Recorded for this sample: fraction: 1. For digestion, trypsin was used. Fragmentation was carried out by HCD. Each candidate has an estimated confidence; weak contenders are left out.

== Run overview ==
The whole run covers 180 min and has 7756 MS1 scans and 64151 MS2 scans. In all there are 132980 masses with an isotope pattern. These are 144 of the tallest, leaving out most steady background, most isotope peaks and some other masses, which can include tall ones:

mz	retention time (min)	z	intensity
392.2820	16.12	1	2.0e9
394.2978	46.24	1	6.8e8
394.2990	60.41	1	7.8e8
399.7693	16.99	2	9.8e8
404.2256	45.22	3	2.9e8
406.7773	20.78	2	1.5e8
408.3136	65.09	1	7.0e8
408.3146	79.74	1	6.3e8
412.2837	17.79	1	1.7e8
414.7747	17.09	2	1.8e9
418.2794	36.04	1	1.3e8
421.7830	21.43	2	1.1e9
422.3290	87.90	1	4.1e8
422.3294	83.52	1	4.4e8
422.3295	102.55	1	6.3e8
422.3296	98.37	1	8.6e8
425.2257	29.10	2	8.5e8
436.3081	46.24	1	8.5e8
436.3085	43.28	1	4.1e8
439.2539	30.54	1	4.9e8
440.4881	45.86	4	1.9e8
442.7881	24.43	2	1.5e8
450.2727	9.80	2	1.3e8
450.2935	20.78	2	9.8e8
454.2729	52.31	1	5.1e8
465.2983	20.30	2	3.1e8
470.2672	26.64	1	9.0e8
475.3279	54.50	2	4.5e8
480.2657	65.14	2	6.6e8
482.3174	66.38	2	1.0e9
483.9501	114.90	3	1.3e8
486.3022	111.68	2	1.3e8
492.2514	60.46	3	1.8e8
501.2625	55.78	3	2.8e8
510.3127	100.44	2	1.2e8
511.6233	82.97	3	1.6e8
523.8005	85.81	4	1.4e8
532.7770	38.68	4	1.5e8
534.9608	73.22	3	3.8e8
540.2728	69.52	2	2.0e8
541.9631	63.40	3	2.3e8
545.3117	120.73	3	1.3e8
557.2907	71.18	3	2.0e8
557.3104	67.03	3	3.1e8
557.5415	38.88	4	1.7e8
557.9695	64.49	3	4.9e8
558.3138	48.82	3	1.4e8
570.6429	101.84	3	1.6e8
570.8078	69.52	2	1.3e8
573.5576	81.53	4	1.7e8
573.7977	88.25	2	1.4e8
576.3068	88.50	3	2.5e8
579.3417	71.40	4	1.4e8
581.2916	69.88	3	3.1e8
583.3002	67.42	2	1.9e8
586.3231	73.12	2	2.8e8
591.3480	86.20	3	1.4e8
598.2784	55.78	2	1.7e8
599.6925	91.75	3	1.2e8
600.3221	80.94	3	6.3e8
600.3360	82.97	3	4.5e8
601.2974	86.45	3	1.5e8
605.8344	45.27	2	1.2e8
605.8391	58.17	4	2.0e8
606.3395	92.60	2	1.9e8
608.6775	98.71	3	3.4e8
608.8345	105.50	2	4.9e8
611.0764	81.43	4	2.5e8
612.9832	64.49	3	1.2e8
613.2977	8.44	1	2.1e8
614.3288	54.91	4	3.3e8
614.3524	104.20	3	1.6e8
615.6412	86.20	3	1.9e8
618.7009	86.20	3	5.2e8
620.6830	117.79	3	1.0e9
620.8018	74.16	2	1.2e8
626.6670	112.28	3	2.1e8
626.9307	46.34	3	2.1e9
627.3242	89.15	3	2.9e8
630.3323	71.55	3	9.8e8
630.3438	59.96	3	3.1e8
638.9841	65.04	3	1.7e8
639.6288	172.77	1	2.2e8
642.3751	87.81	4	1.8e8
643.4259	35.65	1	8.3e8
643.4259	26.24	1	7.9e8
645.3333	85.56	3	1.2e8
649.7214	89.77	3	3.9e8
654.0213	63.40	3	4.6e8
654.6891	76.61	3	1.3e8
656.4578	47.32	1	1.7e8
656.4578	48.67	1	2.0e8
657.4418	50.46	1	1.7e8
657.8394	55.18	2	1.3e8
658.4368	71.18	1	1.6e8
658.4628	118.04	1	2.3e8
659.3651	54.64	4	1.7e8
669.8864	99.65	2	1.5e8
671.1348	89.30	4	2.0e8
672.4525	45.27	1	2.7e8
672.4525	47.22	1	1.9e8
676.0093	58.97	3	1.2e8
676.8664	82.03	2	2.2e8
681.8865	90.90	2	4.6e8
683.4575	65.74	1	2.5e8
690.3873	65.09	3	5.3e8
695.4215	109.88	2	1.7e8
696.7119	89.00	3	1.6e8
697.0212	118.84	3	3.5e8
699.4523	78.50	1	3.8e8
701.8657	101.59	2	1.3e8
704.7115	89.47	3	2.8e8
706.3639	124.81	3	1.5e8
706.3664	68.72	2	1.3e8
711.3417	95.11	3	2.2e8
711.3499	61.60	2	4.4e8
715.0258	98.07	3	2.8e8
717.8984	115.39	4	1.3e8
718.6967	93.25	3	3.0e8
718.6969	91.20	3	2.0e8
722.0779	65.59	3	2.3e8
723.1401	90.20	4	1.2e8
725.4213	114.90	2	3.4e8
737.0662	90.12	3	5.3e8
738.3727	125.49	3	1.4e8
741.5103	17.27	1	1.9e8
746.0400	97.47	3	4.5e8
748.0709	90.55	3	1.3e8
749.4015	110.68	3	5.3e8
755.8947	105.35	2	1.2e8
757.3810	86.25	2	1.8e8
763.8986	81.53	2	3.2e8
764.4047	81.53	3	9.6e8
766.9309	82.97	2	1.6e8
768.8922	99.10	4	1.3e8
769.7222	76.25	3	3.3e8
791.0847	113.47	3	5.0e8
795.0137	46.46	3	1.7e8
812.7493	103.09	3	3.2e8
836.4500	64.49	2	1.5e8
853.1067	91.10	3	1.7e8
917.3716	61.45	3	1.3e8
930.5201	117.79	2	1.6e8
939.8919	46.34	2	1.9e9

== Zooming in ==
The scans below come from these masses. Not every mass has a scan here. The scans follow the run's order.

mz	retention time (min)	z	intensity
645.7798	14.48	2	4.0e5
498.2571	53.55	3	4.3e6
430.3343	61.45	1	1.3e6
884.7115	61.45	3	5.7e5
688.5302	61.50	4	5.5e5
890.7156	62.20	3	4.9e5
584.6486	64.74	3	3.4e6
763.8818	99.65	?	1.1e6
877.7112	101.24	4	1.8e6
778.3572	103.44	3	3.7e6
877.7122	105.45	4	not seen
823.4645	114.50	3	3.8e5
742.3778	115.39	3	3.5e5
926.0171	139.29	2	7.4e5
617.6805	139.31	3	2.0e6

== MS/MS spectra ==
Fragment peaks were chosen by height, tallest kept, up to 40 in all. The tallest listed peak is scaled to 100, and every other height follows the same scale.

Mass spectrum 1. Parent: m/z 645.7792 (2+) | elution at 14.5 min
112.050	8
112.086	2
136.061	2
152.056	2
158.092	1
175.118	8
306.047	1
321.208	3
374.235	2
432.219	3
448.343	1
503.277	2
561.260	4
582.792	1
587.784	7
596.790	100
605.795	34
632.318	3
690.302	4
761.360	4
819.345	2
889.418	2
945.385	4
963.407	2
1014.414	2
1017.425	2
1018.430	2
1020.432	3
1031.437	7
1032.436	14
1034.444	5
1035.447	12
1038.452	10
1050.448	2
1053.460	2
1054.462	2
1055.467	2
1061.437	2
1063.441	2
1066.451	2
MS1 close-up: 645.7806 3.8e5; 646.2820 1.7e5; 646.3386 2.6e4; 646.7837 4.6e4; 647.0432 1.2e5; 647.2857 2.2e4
Match: [TMTpro]-S[Phospho]EEEQER (prob. 0.99)
Peak annotations: 596.790 -> prec-H3PO4^2, 175.118 -> y1, 561.260 -> y4, 761.360 -> b4-H3PO4, 690.302 -> y5, 632.318 -> b3-H3PO4, 432.219 -> y3, 503.277 -> b2-H3PO4, 819.345 -> y6, 112.086 -> immonium R-NH3, 889.418 -> b5-H3PO4, 158.092 -> y1-NH3

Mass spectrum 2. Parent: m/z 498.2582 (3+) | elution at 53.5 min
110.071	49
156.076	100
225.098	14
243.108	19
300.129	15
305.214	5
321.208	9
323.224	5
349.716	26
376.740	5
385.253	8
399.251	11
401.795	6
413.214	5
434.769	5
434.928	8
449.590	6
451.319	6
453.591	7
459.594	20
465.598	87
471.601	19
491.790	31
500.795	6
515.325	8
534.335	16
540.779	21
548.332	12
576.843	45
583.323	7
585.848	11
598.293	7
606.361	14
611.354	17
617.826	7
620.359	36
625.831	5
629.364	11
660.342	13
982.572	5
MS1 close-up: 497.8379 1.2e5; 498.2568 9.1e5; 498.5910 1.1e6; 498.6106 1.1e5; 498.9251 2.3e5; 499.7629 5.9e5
Match: [TMTpro]-RAPS[Phospho]VANIGSH (prob. 0.99)
Peak annotations: 156.076 -> y1, 465.598 -> prec-H3PO4^3, 110.071 -> immonium H, 576.843 -> b9-H3PO4^2, 620.359 -> b10-H3PO4^2, 491.790 -> b7-H3PO4^2, 349.716 -> b4-H3PO4^2, 540.779 -> b7^2, 243.108 -> y2, 300.129 -> y3, 225.098 -> y2-H2O, 660.342 -> b10-H2O^2, 548.332 -> b8-H3PO4^2, 399.251 -> b5-H3PO4^2, 515.325 -> b2-NH3, 598.293 -> y6, 982.572 -> b7-H3PO4, 625.831 -> b9^2, 413.214 -> y4, 434.769 -> b6-H3PO4^2, 305.214 -> cleaved tag

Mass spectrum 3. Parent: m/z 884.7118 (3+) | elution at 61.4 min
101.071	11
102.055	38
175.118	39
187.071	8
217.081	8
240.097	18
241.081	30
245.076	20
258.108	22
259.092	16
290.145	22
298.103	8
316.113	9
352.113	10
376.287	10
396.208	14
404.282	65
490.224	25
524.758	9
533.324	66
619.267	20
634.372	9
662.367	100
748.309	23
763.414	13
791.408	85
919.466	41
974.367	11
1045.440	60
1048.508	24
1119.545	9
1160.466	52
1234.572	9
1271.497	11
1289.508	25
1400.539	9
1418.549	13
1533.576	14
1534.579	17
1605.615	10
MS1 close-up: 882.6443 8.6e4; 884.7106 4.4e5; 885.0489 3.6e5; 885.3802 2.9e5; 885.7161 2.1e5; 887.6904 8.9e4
Match: [TMTpro]-VEEEQEADEEDVS[Dehydrated]EEEAEDR (prob. 0.85) or [TMTpro]-VEEEQEADEEDVSE[Dehydrated]EEAEDR (prob. 0.05)
Too few site-determining ions to place the modification firmly.
Peak annotations, assuming the first: 662.367 -> b3, 791.408 -> b4, 533.324 -> b2, 404.282 -> b1, 1045.440 -> y9, 1160.466 -> y10, 919.466 -> b5, 175.118 -> y1, 102.055 -> immonium E, 241.081 -> internal-EE-H2O, 1289.508 -> y11, 490.224 -> y4, 1048.508 -> b6, 748.309 -> y6, 290.145 -> y2, 258.108 -> internal-EQ, 619.267 -> y5, 245.076 -> internal-DE, 240.097 -> internal-EQ-H2O, 1534.579 -> y13+i, 259.092 -> internal-EE, 1533.576 -> y13, 763.414 -> a4, 1418.549 -> y12, 101.071 -> immonium Q, 1271.497 -> y11-H2O, 376.287 -> a1, 1119.545 -> b7, 1234.572 -> b8, 1400.539 -> y12-H2O, 634.372 -> a3, 316.113 -> internal-EAD, 217.081 -> internal-DE-CO, 187.071 -> internal-AD, 298.103 -> internal-EAD-H2O

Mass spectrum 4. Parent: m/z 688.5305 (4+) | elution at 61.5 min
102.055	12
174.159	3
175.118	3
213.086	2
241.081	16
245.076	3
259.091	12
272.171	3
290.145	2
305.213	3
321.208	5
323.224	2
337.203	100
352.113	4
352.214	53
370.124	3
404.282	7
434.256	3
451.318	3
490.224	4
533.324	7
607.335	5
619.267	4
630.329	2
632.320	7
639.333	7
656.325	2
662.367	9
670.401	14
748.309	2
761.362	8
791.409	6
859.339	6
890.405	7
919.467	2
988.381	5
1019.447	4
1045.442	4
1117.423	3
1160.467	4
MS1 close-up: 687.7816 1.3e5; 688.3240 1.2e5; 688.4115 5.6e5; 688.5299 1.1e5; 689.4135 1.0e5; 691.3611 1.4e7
Match: [TMTpro]-VEEEQEADEEDVS[Phospho]EEEAEDR via the M+1 peak (prob. 0.99)
Peak annotations: 102.055 -> immonium E, 662.367 -> b3, 533.324 -> b2, 404.282 -> b1, 859.339 -> y7-H2O, 791.409 -> b4, 490.224 -> y4, 1160.467 -> y10-H3PO4, 619.267 -> y5, 1045.442 -> y9-H3PO4, 175.118 -> y1, 305.213 -> cleaved tag, 748.309 -> y6, 290.145 -> y2, 919.467 -> b5

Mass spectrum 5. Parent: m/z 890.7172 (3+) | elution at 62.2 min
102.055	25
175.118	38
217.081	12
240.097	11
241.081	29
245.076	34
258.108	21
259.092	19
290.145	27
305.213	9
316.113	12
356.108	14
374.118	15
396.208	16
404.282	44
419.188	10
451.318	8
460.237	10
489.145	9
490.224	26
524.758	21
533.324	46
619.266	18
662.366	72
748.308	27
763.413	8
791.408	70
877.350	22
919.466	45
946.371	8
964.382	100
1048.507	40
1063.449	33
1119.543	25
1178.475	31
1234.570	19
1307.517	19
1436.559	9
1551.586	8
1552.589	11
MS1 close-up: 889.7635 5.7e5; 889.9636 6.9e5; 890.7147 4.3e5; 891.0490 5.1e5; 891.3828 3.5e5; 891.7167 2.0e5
Compared with scan 3, the neutral mass is about 18.02 Da heavier. Recurring here: that scan's b6, b7, b8, y1, y2, y4, y5 and y6. Shifted by that mass: scan 3's y9 to 1063.449, y10 to 1178.475, y11 to 1307.517, y12 to 1436.559, y13 to 1551.586.
Match: [TMTpro]-VEEEQEADEEDVSEEEAEDR (prob. 0.99)
Peak annotations: 964.382 -> y8, 662.366 -> b3, 791.408 -> b4, 533.324 -> b2, 919.466 -> b5, 404.282 -> b1, 1048.507 -> b6, 175.118 -> y1, 245.076 -> internal-DE, 1063.449 -> y9, 1178.475 -> y10, 241.081 -> internal-EE-H2O, 748.308 -> y6, 290.145 -> y2, 490.224 -> y4, 1119.543 -> b7, 102.055 -> immonium E, 877.350 -> y7, 258.108 -> internal-EQ, 1307.517 -> y11, 1234.570 -> b8, 259.092 -> internal-EE, 619.266 -> y5, 374.118 -> internal-DEE, 356.108 -> internal-DEE-H2O, 316.113 -> internal-EAD, 217.081 -> internal-SE, 1552.589 -> y13+i, 240.097 -> internal-EQ-H2O, 419.188 -> y3, 1436.559 -> y12, 305.213 -> cleaved tag, 489.145 -> internal-DEED, 1551.586 -> y13, 763.413 -> a4, 946.371 -> y8-H2O

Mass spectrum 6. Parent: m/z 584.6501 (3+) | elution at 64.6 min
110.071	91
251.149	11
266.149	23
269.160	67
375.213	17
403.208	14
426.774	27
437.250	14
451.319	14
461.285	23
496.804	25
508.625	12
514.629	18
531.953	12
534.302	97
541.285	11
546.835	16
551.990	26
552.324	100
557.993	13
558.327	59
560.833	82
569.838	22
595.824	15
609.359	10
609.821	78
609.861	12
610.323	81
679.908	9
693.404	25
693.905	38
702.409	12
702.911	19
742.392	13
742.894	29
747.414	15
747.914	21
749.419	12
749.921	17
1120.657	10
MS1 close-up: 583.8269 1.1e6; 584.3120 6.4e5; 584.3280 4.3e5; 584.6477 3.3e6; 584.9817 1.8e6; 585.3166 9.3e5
Match: [TMTpro]-K[TMTpro]DS[Phospho]AQPPAHL (prob. 0.99)
Peak annotations: 534.302 -> y5, 110.071 -> immonium H, 560.833 -> b5-H3PO4^2, 610.323 -> b5^2+i, 609.821 -> b5^2, 269.160 -> y2, 693.905 -> b8-H3PO4^2+i, 426.774 -> b2^2, 551.990 -> prec-H3PO4^3, 693.404 -> b8-H3PO4^2, 496.804 -> b4-H3PO4^2, 266.149 -> internal-PPA, 461.285 -> b3-H3PO4^2, 437.250 -> y4, 403.208 -> internal-PPAH, 742.392 -> b8^2, 609.861 -> b6-H3PO4^2+i, 251.149 -> y2-H2O, 1120.657 -> b5-H3PO4, 609.359 -> b6-H3PO4^2

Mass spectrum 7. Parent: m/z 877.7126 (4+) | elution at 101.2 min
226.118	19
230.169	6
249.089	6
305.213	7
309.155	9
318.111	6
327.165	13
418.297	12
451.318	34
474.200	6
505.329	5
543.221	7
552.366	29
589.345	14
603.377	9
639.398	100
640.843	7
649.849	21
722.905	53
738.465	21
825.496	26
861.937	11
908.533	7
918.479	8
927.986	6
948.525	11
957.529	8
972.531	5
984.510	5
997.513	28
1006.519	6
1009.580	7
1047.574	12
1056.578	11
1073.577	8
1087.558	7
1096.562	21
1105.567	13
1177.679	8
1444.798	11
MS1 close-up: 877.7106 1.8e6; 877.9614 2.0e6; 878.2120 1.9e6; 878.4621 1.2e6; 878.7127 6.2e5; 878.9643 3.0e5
Match: [TMTpro]-LSVGSVSSRPST[Phospho]PTLGTPTPQTM[Oxidation]SVSTK[TMTpro] (prob. 0.65) or [TMTpro]-LSVGSVSSRPS[Phospho]TPTLGTPTPQTM[Oxidation]SVSTK[TMTpro] (prob. 0.20)
Too few site-determining ions to place the modification firmly.
Peak annotations, assuming the first: 639.398 -> y3, 722.905 -> b12-H3PO4^2, 451.318 -> y1, 552.366 -> y2, 997.513 -> b17-H2O^2, 825.496 -> y5, 649.849 -> y9^2, 1096.562 -> b19-H2O^2, 738.465 -> y4, 226.118 -> internal-PQ, 589.345 -> b9^2, 327.165 -> internal-TPQ, 1105.567 -> b19^2, 418.297 -> b1, 1444.798 -> b12-H3PO4, 861.937 -> b14-H2O^2, 1056.578 -> b19-H3PO4^2, 309.155 -> internal-TPQ-H2O, 1073.577 -> y7, 1177.679 -> b9, 957.529 -> b17-H3PO4^2, 918.479 -> b15-H2O^2, 640.843 -> y9-H2O^2, 1009.580 -> y7-CH4SO, 908.533 -> y6-CH4SO, 305.213 -> cleaved tag, 1006.519 -> b17^2, 474.200 -> internal-PQTM[Oxidation], 249.089 -> internal-TM[Oxidation], 972.531 -> y6, 505.329 -> b2

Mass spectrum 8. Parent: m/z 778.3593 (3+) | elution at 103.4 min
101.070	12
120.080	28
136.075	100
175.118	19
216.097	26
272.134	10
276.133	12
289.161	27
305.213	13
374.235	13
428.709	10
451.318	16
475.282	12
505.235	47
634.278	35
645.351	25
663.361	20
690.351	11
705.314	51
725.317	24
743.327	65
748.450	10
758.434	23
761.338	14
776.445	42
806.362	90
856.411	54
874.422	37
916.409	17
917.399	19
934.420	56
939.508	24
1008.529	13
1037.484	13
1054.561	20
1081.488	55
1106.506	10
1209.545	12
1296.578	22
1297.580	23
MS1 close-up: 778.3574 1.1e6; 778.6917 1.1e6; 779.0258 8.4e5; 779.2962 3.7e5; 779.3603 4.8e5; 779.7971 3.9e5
Match: [TMTpro]-S[Phospho]TSTLYSQFQTAESENR (prob. 0.75) or [TMTpro]-ST[Phospho]STLYSQFQTAESENR (prob. 0.20) or [TMTpro]-STS[Phospho]TLYSQFQTAESENR (prob. 0.05)
Too few site-determining ions to place the modification firmly.
Peak annotations, assuming the first: 136.075 -> immonium Y, 806.362 -> y7, 743.327 -> b4-H2O, 934.420 -> y8, 1081.488 -> y9, 856.411 -> b5-H2O, 705.314 -> y6, 505.235 -> y4, 776.445 -> b5-H3PO4, 874.422 -> b5, 634.278 -> y5, 120.080 -> immonium F, 289.161 -> y2, 216.097 -> internal-SQ, 939.508 -> b6-H3PO4, 1297.580 -> y11+i, 1296.578 -> y11, 663.361 -> b4-H3PO4, 917.399 -> y8-NH3, 175.118 -> y1, 916.409 -> y8-H2O, 761.338 -> b4, 1037.484 -> b6, 305.213 -> cleaved tag, 1209.545 -> y10, 101.070 -> immonium Q, 475.282 -> b2-H3PO4, 276.133 -> internal-QF, 1106.506 -> b7-H2O, 272.134 -> y2-NH3

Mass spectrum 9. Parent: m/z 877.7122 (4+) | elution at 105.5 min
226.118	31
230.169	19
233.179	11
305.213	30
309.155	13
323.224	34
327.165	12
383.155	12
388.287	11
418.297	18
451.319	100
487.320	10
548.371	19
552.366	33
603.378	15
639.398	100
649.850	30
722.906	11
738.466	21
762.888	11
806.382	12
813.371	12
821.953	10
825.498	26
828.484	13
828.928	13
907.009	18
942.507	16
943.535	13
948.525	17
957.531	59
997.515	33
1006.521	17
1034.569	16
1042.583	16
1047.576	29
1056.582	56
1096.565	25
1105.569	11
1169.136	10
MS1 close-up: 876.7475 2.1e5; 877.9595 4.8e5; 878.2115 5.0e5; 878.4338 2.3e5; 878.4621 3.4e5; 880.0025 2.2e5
Match: [TMTpro]-LS[Phospho]VGSVSSRPSTPTLGTPTPQTM[Oxidation]SVSTK[TMTpro] (prob. 0.55) or [TMTpro]-LSVGS[Phospho]VSSRPSTPTLGTPTPQTM[Oxidation]SVSTK[TMTpro] (prob. 0.15) or [TMTpro]-LSVGSVSSRPST[Phospho]PTLGTPTPQTM[Oxidation]SVSTK[TMTpro] (prob. 0.05)
Too few site-determining ions to place the modification firmly.
Peak annotations, assuming the first: 639.398 -> y3, 451.319 -> y1, 957.531 -> b17-H3PO4^2, 1056.582 -> b19-H3PO4^2, 997.515 -> b17-H2O^2, 552.366 -> y2, 226.118 -> internal-PQ, 305.213 -> cleaved tag, 649.850 -> y9^2, 825.498 -> y5, 1096.565 -> b19-H2O^2, 738.466 -> y4, 418.297 -> b1, 907.009 -> b16-H3PO4^2, 1006.521 -> b17^2, 309.155 -> internal-TPQ-H2O, 327.165 -> internal-TPQ, 1105.569 -> b19^2, 722.906 -> b12-H3PO4^2, 762.888 -> b12-H2O^2, 487.320 -> b2-H3PO4, 821.953 -> b14-H3PO4^2, 1169.136 -> b21-H3PO4^2

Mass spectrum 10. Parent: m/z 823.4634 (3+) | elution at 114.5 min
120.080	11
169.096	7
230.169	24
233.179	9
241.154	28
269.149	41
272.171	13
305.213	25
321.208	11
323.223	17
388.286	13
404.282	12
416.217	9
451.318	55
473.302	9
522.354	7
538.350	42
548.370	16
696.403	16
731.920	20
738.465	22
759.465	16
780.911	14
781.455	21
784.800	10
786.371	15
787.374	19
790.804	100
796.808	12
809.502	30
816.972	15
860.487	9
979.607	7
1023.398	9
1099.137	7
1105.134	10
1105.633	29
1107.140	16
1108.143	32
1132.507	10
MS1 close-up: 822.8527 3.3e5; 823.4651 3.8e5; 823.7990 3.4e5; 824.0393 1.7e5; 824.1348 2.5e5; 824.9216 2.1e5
Match: [TMTpro]-VS[Phospho]VK[TMTpro]EEEAVASISK[TMTpro] (prob. 0.99)
Peak annotations: 790.804 -> prec-H3PO4^3, 451.318 -> y1, 538.350 -> y2, 809.502 -> y5, 305.213 -> cleaved tag, 738.465 -> y4, 781.455 -> b9-H3PO4^2, 731.920 -> b8-H3PO4^2, 696.403 -> b7-H3PO4^2, 816.972 -> b10-H3PO4^2, 780.911 -> b8^2, 404.282 -> b1, 473.302 -> b2-H3PO4, 860.487 -> b11-H3PO4^2, 979.607 -> y7

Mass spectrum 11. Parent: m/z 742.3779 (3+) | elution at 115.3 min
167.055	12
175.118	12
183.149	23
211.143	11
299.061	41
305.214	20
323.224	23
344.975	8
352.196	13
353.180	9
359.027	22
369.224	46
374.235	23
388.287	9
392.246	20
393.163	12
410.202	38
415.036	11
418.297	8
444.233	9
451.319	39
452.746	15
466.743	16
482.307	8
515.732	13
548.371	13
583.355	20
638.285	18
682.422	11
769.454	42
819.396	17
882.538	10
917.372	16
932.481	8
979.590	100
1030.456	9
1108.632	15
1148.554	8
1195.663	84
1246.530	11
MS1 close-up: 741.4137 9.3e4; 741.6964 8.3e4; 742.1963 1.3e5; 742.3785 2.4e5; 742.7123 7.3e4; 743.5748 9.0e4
Match: [TMTpro]-S[Phospho]PSM[Oxidation]NISEPISVTLPPR (prob. 0.70) or [TMTpro]-SPS[Phospho]M[Oxidation]NISEPISVTLPPR (prob. 0.25)
Too few site-determining ions to place the modification firmly.
Peak annotations, assuming the first: 979.590 -> y9, 1195.663 -> y11, 369.224 -> y3, 769.454 -> y7, 183.149 -> internal-PI-CO, 305.214 -> cleaved tag, 583.355 -> y5, 638.285 -> b3-H2O, 819.396 -> b5-H3PO4, 917.372 -> b5, 1108.632 -> y10, 352.196 -> y3-NH3, 175.118 -> y1, 211.143 -> internal-PI, 682.422 -> y6, 1246.530 -> b8, 882.538 -> y8, 1030.456 -> b6, 1148.554 -> b8-H3PO4, 932.481 -> b6-H3PO4, 482.307 -> y4

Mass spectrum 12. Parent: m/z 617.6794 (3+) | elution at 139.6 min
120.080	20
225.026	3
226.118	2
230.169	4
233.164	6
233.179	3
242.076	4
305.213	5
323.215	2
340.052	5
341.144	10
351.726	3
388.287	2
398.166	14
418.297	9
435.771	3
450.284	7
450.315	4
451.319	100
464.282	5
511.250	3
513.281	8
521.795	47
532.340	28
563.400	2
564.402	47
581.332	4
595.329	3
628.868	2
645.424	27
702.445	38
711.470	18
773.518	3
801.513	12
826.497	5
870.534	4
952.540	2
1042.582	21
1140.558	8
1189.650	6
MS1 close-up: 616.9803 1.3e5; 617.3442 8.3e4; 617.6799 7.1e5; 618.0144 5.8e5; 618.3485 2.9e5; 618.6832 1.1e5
Match: [TMTpro]-LNLGVS[Phospho]GDFIK[TMTpro] (prob. 0.99)
Peak annotations: 451.319 -> y1, 564.402 -> y2, 702.445 -> b4, 532.340 -> b2, 645.424 -> b3, 1042.582 -> b8-H3PO4, 120.080 -> immonium F, 711.470 -> y3, 801.513 -> b5, 418.297 -> b1, 1140.558 -> b8, 1189.650 -> b9-H3PO4, 826.497 -> y4, 305.213 -> cleaved tag, 340.052 -> internal-S[Phospho]GD, 870.534 -> b6-H3PO4, 773.518 -> a5, 225.026 -> internal-S[Phospho]G, 952.540 -> y6-H3PO4

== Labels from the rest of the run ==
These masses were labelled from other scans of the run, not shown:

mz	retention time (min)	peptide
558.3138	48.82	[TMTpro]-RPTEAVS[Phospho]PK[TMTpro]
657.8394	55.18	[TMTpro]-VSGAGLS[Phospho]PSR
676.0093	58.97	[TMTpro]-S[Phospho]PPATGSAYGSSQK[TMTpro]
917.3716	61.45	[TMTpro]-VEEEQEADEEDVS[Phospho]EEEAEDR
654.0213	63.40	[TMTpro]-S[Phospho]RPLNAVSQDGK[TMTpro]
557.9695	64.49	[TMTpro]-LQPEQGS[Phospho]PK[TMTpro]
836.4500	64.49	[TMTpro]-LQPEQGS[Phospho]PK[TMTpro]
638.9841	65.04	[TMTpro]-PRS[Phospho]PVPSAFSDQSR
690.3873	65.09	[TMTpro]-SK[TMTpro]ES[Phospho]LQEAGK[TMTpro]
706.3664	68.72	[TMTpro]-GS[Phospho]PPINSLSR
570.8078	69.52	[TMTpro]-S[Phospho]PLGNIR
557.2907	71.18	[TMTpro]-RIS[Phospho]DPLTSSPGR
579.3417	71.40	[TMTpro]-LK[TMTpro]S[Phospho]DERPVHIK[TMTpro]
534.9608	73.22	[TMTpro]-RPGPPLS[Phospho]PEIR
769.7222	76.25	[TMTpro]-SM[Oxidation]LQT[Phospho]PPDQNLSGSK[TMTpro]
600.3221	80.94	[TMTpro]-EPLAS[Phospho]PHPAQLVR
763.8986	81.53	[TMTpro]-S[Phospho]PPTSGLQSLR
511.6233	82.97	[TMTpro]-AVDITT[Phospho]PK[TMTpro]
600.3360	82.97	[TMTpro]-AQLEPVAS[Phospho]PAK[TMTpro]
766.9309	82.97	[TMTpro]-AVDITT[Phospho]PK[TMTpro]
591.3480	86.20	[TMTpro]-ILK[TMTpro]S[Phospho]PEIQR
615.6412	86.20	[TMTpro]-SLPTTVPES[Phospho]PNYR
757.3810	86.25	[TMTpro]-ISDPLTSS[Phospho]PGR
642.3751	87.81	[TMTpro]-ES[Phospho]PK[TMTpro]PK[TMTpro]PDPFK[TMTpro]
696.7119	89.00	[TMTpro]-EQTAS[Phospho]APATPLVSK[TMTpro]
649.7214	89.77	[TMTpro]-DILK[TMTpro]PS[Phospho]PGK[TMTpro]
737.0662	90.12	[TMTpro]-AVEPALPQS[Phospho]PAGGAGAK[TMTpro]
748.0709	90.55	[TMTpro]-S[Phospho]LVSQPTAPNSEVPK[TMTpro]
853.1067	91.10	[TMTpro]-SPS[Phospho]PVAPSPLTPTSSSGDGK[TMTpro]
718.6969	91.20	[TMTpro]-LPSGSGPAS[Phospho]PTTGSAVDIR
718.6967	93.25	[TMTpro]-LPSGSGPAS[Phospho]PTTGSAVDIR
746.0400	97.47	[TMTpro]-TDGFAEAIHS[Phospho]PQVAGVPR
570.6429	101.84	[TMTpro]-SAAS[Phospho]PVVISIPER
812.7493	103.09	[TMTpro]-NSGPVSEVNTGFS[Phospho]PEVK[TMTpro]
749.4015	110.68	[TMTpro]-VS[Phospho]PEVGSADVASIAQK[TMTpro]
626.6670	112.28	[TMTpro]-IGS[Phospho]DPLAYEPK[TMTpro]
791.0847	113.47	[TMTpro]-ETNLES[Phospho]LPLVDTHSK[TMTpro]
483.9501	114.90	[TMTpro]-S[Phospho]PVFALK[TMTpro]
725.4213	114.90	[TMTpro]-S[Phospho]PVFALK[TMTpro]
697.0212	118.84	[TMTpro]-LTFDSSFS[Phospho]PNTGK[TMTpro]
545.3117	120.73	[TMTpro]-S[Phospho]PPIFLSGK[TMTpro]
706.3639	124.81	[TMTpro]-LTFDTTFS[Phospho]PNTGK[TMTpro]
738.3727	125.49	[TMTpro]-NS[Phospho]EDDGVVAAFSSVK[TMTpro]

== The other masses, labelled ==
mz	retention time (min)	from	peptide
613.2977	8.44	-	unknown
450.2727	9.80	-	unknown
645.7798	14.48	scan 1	[TMTpro]-S[Phospho]EEEQER
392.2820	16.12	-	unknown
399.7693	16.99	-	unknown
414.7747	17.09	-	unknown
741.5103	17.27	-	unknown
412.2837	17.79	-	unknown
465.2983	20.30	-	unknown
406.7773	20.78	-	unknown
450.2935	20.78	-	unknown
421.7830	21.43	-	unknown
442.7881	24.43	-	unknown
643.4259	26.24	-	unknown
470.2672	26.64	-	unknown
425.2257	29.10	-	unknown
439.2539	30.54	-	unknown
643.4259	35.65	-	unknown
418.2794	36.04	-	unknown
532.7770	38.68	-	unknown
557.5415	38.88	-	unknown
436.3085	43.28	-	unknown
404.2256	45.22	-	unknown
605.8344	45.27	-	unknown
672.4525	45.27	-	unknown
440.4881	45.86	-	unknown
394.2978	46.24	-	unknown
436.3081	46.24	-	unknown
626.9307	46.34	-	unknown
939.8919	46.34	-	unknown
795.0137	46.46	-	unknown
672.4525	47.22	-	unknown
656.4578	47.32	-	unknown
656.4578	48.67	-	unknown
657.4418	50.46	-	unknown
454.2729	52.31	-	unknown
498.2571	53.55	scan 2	[TMTpro]-RAPS[Phospho]VANIGSH
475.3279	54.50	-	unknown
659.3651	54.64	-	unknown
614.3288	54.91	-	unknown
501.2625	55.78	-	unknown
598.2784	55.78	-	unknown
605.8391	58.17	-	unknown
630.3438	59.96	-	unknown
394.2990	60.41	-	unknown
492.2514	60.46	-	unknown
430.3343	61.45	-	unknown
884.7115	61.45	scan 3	[TMTpro]-VEEEQEADEEDVS[Dehydrated]EEEAEDR (site uncertain)
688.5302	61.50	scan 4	[TMTpro]-VEEEQEADEEDVS[Phospho]EEEAEDR via the M+1 peak
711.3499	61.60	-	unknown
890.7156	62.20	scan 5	[TMTpro]-VEEEQEADEEDVSEEEAEDR
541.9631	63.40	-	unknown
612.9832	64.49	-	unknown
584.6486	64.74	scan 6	[TMTpro]-K[TMTpro]DS[Phospho]AQPPAHL
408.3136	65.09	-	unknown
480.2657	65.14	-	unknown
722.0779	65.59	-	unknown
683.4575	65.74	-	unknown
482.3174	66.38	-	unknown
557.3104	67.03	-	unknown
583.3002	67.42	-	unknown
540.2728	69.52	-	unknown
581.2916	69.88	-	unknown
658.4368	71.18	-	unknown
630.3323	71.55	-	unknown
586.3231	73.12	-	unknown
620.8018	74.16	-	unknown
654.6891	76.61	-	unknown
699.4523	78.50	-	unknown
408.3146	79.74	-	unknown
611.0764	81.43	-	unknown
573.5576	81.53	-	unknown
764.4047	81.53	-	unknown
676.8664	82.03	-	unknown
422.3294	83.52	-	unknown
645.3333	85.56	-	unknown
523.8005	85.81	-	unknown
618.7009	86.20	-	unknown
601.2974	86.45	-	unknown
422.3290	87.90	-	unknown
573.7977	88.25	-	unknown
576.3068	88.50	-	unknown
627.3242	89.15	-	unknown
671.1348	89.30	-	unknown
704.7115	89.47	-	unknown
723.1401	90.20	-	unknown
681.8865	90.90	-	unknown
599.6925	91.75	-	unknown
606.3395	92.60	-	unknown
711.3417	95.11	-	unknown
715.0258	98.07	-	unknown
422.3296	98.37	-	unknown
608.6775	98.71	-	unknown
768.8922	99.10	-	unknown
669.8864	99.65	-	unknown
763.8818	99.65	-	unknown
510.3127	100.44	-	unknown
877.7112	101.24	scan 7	[TMTpro]-LSVGSVSSRPST[Phospho]PTLGTPTPQTM[Oxidation]SVSTK[TMTpro] (site uncertain)
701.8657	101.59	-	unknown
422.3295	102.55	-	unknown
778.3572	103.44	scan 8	[TMTpro]-S[Phospho]TSTLYSQFQTAESENR (site uncertain)
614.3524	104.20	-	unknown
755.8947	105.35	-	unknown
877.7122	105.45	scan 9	[TMTpro]-LS[Phospho]VGSVSSRPSTPTLGTPTPQTM[Oxidation]SVSTK[TMTpro] (uncertain)
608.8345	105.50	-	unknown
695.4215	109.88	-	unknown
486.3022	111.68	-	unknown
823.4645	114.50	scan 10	[TMTpro]-VS[Phospho]VK[TMTpro]EEEAVASISK[TMTpro]
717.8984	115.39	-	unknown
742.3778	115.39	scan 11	[TMTpro]-S[Phospho]PSM[Oxidation]NISEPISVTLPPR (site uncertain)
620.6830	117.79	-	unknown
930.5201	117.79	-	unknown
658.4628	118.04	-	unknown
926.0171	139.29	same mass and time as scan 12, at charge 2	[TMTpro]-LNLGVS[Phospho]GDFIK[TMTpro]
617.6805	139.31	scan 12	[TMTpro]-LNLGVS[Phospho]GDFIK[TMTpro]
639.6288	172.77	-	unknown